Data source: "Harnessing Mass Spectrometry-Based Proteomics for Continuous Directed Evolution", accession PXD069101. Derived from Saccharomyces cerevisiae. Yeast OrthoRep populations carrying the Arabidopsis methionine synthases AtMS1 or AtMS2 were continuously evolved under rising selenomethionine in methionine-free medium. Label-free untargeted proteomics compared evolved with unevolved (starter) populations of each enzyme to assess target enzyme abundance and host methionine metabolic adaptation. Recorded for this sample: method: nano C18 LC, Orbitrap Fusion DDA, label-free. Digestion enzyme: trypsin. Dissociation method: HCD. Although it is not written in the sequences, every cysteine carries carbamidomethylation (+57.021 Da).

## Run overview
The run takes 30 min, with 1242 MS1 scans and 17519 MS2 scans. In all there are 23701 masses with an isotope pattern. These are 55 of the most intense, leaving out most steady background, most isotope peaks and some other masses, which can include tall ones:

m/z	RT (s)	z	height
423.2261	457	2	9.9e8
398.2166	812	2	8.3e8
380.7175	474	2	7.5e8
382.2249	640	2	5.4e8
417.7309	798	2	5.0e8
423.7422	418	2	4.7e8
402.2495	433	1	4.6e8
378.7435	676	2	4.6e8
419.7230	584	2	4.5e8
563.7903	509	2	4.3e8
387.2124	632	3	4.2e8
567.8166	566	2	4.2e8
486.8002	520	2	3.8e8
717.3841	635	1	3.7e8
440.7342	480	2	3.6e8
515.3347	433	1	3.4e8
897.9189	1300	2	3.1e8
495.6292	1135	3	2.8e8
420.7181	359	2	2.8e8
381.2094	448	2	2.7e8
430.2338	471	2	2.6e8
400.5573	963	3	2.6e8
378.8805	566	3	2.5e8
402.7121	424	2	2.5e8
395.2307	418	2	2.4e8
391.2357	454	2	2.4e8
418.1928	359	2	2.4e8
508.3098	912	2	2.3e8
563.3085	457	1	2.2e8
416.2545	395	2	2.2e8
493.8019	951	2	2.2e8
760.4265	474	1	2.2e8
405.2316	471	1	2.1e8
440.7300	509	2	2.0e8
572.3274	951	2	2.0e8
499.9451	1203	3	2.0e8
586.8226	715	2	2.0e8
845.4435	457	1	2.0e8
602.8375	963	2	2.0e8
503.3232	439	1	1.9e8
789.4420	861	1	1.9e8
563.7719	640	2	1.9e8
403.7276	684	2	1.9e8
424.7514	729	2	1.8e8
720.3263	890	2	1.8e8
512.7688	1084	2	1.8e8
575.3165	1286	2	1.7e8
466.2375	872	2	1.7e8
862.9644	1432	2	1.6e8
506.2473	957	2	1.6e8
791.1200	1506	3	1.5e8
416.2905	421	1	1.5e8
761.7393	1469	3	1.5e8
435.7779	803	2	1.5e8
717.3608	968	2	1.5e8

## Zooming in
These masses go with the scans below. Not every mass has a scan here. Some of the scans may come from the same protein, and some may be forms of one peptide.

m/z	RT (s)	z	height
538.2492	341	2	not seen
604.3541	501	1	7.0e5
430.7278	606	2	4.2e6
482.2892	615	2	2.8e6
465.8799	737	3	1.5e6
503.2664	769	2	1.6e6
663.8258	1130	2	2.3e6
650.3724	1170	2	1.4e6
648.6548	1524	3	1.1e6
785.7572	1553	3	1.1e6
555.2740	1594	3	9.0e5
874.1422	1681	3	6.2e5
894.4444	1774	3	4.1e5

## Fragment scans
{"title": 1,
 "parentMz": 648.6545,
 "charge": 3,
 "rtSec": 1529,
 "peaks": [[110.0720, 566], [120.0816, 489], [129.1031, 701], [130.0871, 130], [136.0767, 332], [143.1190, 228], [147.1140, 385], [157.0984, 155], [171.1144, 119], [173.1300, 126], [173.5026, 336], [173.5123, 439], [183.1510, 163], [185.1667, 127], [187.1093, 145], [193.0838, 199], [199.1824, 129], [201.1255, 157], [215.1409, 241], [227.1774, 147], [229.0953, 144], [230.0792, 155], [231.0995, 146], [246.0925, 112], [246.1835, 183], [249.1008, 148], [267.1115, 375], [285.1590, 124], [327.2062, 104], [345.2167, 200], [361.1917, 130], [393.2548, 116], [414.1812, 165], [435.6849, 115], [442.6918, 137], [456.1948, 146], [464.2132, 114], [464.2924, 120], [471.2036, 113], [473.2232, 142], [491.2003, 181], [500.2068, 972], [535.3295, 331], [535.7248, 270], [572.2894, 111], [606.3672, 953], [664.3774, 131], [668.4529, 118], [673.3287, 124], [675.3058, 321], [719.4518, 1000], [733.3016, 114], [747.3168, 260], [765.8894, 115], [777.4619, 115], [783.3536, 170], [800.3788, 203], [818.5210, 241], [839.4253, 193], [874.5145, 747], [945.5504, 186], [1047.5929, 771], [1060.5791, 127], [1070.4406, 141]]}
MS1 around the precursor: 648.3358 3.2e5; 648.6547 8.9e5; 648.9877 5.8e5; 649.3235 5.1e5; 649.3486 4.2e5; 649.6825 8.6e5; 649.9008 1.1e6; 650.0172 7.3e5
Possible peptides:
- [Acetyl]-SHFFADHDAPLSMLSVK - 99%
Protein: Probable dipeptidyl peptidase 3 (YOL057W, Q08225)
Labelled peaks:
- imm. H, 110.0720
- imm. F, 120.0816
- y1-H2O, 129.1031
- y1-NH3, 130.0871
- y1, 147.1140
- int LS-CO, 173.1300
- int SV, 187.1093
- int LS, 201.1255
- y4-NH3++, 215.1409
- y2, 246.1835
- b2-H2O, 249.1008
- b2, 267.1115
- b3, 414.1812
- b7++, 442.6918
- int FADH, 471.2036
- b8-H2O++, 491.2003
- b8++, 500.2068
- b9++, 535.7248
- y6, 664.3774
- b12-H2O++, 675.3058
- b6, 747.3168
- y14++, 765.8894
- y7, 777.4619
- y15++, 839.4253
- y8, 874.5145
- y9, 945.5504
- y10, 1060.5791
- b9, 1070.4406

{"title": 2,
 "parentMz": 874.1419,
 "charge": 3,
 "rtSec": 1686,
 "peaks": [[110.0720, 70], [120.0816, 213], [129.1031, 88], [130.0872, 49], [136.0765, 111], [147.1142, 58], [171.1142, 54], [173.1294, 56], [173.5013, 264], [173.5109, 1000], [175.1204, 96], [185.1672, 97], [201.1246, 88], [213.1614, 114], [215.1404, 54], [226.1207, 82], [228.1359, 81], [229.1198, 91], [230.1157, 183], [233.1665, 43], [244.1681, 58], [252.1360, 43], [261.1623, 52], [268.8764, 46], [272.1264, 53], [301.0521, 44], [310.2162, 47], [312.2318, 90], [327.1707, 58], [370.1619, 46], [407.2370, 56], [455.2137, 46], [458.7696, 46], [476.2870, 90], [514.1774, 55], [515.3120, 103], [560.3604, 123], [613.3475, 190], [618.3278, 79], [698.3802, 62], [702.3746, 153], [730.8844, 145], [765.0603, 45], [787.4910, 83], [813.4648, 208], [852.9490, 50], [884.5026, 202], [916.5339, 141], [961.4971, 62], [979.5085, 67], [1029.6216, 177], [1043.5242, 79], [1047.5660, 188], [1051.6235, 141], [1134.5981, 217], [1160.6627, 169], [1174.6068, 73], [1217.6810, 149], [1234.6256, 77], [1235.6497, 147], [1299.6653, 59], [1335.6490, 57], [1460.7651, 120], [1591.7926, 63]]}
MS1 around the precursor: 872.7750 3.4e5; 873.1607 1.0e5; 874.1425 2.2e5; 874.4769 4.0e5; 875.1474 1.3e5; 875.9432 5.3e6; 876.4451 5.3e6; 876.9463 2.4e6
Possible peptides:
- VPIHIVQELMGPATSYASIHSLTR - 99%
Protein: Transcriptional modulator WTM1 (WTM1, Q12363)
Labelled peaks:
- imm. H, 110.0720
- imm. Y, 136.0765
- int SI-CO, 173.1294
- y1, 175.1204
- int IV-CO, 185.1672
- int SI, 201.1246
- int IV, 213.1614
- int LT, 215.1404
- int GPA, 226.1207
- int VQ, 228.1359
- b3, 310.2162
- int GPAT, 327.1707
- y7++, 407.2370
- b8++, 458.7696
- y4, 476.2870
- b9++, 515.3120
- b5, 560.3604
- y5, 613.3475
- y11++, 618.3278
- y13++, 702.3746
- y14++, 730.8844
- b7, 787.4910
- y7, 813.4648
- y16++, 852.9490
- y8, 884.5026
- b8, 916.5339
- b9, 1029.6216
- y9, 1047.5660
- y10, 1134.5981
- b10, 1160.6627
- b11, 1217.6810
- y11, 1235.6497
- y14, 1460.7651
- y15, 1591.7926

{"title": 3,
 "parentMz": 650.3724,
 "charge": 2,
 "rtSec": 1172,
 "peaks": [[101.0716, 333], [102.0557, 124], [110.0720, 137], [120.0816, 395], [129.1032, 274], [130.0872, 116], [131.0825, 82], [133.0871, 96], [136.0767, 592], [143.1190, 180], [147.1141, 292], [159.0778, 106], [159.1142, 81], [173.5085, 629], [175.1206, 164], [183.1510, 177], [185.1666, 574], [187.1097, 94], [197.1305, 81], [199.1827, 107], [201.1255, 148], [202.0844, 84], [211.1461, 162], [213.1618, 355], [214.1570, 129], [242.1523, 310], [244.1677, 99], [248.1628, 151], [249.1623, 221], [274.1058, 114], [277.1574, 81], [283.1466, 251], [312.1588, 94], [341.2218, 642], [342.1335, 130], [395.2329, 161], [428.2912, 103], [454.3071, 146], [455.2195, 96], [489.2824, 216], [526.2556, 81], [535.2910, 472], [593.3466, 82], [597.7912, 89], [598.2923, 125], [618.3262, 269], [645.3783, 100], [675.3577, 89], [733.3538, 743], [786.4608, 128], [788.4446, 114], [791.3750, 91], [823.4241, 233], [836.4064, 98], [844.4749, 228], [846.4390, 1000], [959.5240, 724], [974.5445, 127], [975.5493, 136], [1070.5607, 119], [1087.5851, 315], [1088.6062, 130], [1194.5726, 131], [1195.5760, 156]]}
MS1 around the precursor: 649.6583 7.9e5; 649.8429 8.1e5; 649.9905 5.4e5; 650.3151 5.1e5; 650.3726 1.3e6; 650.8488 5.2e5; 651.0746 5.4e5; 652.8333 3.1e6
Possible peptides:
- VLQIIDESNLR - 99%
Protein: Pyruvate kinase 2 (PYK2, P52489)
Labelled peaks:
- imm. Q, 101.0716
- imm. E, 102.0557
- y1, 175.1206
- a2, 185.1666
- int SN, 202.0844
- b2, 213.1618
- int LQ-CO, 214.1570
- int LQ, 242.1523
- b3, 341.2218
- b4, 454.3071
- y4, 489.2824
- y9-H2O++, 535.2910
- y5, 618.3262
- y6, 733.3538
- y7, 846.4390
- y8, 959.5240
- y9-NH3, 1070.5607
- y9, 1087.5851

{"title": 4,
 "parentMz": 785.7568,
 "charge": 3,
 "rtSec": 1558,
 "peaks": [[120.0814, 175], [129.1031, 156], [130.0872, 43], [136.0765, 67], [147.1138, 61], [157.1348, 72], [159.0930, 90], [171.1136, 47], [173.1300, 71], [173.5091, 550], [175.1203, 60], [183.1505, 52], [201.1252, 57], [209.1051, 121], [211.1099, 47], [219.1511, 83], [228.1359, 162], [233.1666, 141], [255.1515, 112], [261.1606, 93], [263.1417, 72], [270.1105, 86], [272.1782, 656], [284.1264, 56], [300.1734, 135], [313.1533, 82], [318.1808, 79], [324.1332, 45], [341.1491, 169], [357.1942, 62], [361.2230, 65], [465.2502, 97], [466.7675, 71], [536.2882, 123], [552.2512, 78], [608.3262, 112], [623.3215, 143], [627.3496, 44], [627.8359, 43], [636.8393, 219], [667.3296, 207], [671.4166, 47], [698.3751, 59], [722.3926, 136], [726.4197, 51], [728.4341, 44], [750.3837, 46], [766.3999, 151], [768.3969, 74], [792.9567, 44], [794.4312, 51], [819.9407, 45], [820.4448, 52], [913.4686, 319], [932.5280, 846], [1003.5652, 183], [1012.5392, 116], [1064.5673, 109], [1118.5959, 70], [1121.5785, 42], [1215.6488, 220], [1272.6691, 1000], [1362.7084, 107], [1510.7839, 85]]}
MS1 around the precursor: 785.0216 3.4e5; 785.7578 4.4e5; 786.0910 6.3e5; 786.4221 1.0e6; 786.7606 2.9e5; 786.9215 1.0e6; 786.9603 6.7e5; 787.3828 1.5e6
Possible peptides:
- INSSTTIKPTATQVFVMAFGGGK - 99%
Protein: Histidine--tRNA ligase, mitochondrial (HTS1, P07263)
Labelled peaks:
- imm. F, 120.0814
- y1-H2O, 129.1031
- y1-NH3, 130.0872
- y1, 147.1138
- b2-NH3, 211.1099
- b2, 228.1359
- y3, 261.1606
- y4, 318.1808
- y5, 465.2502
- y6, 536.2882
- y7, 667.3296
- y8, 766.3999
- y16++, 819.9407
- y16++ isotope, 820.4448
- y9, 913.4686
- y10, 1012.5392
- y21++, 1064.5673
- y22++, 1121.5785
- y15, 1510.7839

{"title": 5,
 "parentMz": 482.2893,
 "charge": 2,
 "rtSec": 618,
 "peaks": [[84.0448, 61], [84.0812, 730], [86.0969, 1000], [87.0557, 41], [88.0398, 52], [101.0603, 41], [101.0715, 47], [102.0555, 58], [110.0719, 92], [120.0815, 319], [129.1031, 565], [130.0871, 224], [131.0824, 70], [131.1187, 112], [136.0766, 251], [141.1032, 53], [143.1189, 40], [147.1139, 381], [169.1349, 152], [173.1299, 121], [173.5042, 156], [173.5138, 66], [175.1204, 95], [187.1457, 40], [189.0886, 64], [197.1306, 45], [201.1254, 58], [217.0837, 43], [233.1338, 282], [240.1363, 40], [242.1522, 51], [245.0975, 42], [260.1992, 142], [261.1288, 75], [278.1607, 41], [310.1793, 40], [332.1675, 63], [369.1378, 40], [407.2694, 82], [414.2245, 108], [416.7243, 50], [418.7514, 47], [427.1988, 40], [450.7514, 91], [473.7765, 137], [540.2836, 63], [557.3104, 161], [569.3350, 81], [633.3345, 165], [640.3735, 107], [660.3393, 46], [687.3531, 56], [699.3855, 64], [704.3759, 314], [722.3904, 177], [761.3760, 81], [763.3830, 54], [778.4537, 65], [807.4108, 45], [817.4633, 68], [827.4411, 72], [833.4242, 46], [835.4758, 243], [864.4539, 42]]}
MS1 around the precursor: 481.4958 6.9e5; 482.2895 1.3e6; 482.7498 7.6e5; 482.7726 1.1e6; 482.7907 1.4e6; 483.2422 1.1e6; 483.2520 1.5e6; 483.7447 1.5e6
Possible peptides:
- KGSGNIFIK - 99%
Protein: Polyadenylate-binding protein, cytoplasmic and nuclear (PAB1, P04147)
Labelled peaks:
- imm. K-NH3, 84.0812
- imm. L/I, 86.0969
- imm. N, 87.0557
- imm. F, 120.0815
- y1-H2O, 129.1031
- y1-NH3, 130.0871
- y1, 147.1139
- y2, 260.1992
- y3, 407.2694
- b5-NH3, 427.1988
- precursor-NH3++, 473.7765
- b6-NH3, 540.2836
- b6, 557.3104
- b7-NH3, 687.3531
- b7, 704.3759
- y7, 778.4537
- b8, 817.4633
- y8, 835.4758

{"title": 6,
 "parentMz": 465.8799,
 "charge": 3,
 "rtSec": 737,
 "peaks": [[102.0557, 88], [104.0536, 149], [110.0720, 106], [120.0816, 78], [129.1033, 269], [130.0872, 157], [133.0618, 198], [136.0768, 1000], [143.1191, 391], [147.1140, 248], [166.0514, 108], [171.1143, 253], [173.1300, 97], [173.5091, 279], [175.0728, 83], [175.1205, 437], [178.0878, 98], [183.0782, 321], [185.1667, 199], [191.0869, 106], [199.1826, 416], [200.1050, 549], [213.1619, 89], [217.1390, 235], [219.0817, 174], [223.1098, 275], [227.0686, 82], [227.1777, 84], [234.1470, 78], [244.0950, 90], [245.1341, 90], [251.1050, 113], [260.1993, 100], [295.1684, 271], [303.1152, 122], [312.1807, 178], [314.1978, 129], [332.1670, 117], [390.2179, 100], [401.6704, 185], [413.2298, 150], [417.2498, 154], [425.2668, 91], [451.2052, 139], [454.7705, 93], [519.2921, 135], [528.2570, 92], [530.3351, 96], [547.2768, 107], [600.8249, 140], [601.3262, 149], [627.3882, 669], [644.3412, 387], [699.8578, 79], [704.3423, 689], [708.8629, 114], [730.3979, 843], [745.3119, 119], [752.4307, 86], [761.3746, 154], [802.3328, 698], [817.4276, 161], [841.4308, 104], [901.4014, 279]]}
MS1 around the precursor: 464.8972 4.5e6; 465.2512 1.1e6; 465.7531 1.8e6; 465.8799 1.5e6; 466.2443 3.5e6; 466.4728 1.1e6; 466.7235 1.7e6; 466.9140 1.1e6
Possible peptides:
- YSMLVGGCDTHR - 99%
Protein: Nicotinate-nucleotide pyrophosphorylase [carboxylating] (BNA6, P43619)
Labelled peaks:
- imm. M, 104.0536
- imm. H, 110.0720
- imm. Y, 136.0768
- y1, 175.1205
- a2, 223.1098
- b2, 251.1050
- y2, 312.1807
- int SML, 332.1670
- y7++, 401.6704
- y3, 413.2298
- y8++, 451.2052
- y4, 528.2570
- y6, 745.3119
- y7, 802.3328
- y8, 901.4014

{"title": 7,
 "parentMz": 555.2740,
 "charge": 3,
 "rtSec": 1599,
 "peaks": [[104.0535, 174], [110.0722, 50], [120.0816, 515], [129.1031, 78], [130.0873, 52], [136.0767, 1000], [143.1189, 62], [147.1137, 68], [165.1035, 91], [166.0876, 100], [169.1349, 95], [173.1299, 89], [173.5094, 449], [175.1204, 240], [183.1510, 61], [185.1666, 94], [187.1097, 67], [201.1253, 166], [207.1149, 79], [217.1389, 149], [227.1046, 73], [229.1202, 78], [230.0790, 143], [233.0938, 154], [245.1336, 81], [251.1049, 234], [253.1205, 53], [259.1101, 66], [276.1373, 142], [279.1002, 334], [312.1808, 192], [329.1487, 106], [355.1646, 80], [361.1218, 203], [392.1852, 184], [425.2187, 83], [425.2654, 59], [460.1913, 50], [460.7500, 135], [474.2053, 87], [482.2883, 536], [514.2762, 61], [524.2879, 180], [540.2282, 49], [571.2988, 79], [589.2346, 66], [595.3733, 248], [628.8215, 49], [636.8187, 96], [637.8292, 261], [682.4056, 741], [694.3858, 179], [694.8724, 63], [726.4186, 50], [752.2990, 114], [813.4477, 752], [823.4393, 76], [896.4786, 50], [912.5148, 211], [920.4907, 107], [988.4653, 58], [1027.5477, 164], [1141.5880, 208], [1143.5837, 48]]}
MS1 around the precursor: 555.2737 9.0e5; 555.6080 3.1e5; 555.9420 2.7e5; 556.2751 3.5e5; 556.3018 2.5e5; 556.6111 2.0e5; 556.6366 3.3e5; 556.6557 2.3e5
Possible peptides:
- YDLMNDVMSLGIHR - 99%
Protein: 2-methoxy-6-polyprenyl-1,4-benzoquinol methylase, mitochondrial (COQ5, P49017)
Labelled peaks:
- imm. M, 104.0535
- imm. H, 110.0722
- imm. Y, 136.0767
- int SL-CO, 173.1299
- y1, 175.1204
- int SL, 201.1253
- int LM-CO, 217.1389
- int DL, 229.1202
- int ND, 230.0790
- int LM, 245.1336
- a2, 251.1049
- b2, 279.1002
- y2, 312.1808
- int NDV, 329.1487
- int MND, 361.1218
- b3, 392.1852
- y3, 425.2654
- int MNDV, 460.1913
- int DLMN, 474.2053
- y4, 482.2883
- y9++, 514.2762
- y10++, 571.2988
- y5, 595.3733
- y11++, 636.8187
- y6, 682.4056
- b6, 752.2990
- y7, 813.4477
- y8, 912.5148
- y9, 1027.5477
- y10, 1141.5880

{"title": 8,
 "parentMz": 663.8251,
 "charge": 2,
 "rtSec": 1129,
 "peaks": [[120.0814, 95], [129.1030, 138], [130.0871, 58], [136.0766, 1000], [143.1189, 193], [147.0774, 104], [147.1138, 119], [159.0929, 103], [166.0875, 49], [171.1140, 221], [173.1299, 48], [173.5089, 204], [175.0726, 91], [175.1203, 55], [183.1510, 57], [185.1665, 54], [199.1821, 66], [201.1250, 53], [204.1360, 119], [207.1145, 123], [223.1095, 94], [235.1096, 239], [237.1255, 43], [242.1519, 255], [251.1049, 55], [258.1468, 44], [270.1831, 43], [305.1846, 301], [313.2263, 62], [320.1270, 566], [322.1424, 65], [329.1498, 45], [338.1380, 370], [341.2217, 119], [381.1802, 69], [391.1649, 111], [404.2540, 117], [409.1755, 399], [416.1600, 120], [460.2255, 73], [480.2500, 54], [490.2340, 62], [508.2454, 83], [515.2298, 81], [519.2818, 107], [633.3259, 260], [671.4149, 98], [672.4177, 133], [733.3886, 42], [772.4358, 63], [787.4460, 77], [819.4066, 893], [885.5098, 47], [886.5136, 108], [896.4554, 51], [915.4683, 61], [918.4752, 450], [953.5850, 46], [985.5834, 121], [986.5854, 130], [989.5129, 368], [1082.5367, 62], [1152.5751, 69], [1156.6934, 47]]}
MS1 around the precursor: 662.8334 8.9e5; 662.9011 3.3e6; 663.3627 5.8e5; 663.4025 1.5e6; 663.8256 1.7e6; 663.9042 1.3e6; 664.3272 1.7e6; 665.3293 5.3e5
Possible peptides:
- SSYAVWNDVTGK - 99%
Protein: Ketol-acid reductoisomerase, mitochondrial (ILV5, P06168)
Labelled peaks:
- y1-H2O, 129.1030
- y1-NH3, 130.0871
- imm. Y, 136.0766
- int AV-CO, 143.1189
- a2, 147.0774
- y1, 147.1138
- imm. W, 159.0929
- int AV, 171.1140
- int VT-CO, 173.1299
- b2, 175.0726
- int VT, 201.1250
- y2, 204.1360
- int YA-CO, 207.1145
- int SY-CO, 223.1095
- int YA, 235.1096
- int SY, 251.1049
- int VTG, 258.1468
- y3, 305.1846
- b3-H2O, 320.1270
- int SYA, 322.1424
- int NDV, 329.1498
- b3, 338.1380
- a4, 381.1802
- b4-H2O, 391.1649
- y4, 404.2540
- b4, 409.1755
- int WND, 416.1600
- a5, 480.2500
- b5-H2O, 490.2340
- b5, 508.2454
- int VWND, 515.2298
- y5, 519.2818
- y6, 633.3259
- y7, 819.4066
- y8, 918.4752
- y9, 989.5129
- y10, 1152.5751

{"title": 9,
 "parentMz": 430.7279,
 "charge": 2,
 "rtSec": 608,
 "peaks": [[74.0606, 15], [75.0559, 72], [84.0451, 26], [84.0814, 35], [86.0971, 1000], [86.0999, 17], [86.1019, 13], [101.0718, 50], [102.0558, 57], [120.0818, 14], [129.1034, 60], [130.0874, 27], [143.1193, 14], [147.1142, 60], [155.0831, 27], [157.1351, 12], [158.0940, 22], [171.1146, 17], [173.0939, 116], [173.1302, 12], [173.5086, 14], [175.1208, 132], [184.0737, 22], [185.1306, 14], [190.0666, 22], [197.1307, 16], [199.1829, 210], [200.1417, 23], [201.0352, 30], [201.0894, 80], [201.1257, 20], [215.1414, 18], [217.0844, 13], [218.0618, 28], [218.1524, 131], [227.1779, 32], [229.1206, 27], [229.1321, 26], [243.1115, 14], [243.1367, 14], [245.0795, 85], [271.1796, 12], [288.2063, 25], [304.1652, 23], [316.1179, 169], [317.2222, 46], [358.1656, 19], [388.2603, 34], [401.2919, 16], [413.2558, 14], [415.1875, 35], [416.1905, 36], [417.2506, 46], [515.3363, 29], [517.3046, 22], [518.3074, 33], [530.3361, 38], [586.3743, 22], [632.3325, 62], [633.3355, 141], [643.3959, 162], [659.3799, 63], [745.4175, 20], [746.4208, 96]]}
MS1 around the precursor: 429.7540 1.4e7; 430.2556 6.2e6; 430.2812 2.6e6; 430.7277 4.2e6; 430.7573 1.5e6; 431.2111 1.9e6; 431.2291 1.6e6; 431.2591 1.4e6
Possible peptides:
- GCGANILR - 99%
Protein: ADP,ATP carrier protein 2 (PET9, P18239) (or a close relative)
Labelled peaks:
- imm. L/I, 86.0971
- y1-NH3, 158.0940
- y1, 175.1208
- a2, 190.0666
- b2, 218.0618
- int GAN, 243.1115
- y2-NH3, 271.1796
- y2, 288.2063
- y3, 401.2919
- y4, 515.3363
- y5, 586.3743
- y6, 643.3959
Probably co-isolated: ILDEAVAK/2 at m/z 429.75, with y1 147.1142, y2 218.1524, b2 227.1779, y3 317.2222, y4 388.2603, y5 517.3046, y6 632.3325, y7 745.4175

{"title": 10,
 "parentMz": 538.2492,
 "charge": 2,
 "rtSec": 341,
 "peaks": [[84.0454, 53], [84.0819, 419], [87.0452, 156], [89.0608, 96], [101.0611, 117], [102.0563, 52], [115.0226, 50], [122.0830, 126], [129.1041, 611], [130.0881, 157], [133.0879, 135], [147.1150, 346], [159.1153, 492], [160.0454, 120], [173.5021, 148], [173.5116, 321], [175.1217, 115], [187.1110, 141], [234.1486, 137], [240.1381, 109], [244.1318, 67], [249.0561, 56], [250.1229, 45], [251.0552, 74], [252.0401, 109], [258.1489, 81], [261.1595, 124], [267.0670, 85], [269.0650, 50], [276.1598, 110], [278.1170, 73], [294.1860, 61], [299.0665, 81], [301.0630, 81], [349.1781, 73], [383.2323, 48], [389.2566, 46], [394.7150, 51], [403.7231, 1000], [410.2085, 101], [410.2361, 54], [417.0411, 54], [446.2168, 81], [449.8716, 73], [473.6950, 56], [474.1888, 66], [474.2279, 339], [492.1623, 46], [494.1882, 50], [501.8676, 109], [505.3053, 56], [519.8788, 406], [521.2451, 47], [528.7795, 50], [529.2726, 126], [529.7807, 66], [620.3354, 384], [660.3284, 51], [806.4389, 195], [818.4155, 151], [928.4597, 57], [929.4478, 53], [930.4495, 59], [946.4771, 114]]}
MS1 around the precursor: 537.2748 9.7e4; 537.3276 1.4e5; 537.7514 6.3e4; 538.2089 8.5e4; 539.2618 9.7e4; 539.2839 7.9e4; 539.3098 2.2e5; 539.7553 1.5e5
Possible peptides: not identified

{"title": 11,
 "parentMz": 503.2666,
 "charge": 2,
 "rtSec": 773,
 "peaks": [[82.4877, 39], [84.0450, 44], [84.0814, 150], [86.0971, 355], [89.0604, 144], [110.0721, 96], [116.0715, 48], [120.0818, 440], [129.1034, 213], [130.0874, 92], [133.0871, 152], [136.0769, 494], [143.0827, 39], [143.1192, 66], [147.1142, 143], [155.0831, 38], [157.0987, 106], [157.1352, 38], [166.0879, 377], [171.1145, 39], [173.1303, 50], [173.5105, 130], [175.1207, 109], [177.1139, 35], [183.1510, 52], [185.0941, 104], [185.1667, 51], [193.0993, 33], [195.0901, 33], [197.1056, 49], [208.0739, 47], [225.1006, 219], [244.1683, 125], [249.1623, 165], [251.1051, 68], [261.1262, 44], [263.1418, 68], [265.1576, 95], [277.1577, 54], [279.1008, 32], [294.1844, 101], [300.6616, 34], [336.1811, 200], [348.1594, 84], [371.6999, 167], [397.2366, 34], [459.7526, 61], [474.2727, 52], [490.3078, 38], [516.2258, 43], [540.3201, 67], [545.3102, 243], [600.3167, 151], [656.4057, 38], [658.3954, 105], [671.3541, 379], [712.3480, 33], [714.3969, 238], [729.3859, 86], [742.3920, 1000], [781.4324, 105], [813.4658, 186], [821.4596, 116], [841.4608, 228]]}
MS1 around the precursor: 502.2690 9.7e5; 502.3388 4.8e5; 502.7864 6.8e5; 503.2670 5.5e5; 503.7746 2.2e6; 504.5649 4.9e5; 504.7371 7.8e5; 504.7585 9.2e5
Possible peptides:
- SHGFSPVFK - 70%
Protein: Ketol-acid reductoisomerase, mitochondrial (ILV5, P06168), if the peptide is right
Labelled peaks:
- imm. K-NH3, 84.0814
- imm. H, 110.0721
- imm. F, 120.0818
- y1-H2O, 129.1034
- y1-NH3, 130.0874
- y1, 147.1142
- a2, 197.1056
- b2, 225.1006
- y2-NH3, 277.1577
- y2, 294.1844
- y8++, 459.7526
- y4, 490.3078
- b5, 516.2258
- b7, 712.3480
- y7, 781.4324

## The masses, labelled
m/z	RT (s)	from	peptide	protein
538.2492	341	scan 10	unknown	-
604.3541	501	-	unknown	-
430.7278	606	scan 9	GCGANILR	PET9 (or a close relative)
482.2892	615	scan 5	KGSGNIFIK	PAB1
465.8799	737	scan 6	YSMLVGGCDTHR	BNA6
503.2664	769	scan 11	SHGFSPVFK (uncertain)	ILV5, if the peptide is right
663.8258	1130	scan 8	SSYAVWNDVTGK	ILV5
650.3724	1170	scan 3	VLQIIDESNLR	PYK2
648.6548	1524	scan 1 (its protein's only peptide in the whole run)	[Acetyl]-SHFFADHDAPLSMLSVK	YOL057W (rests on one peptide)
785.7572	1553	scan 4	INSSTTIKPTATQVFVMAFGGGK	HTS1
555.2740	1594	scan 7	YDLMNDVMSLGIHR	COQ5
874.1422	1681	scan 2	VPIHIVQELMGPATSYASIHSLTR	WTM1
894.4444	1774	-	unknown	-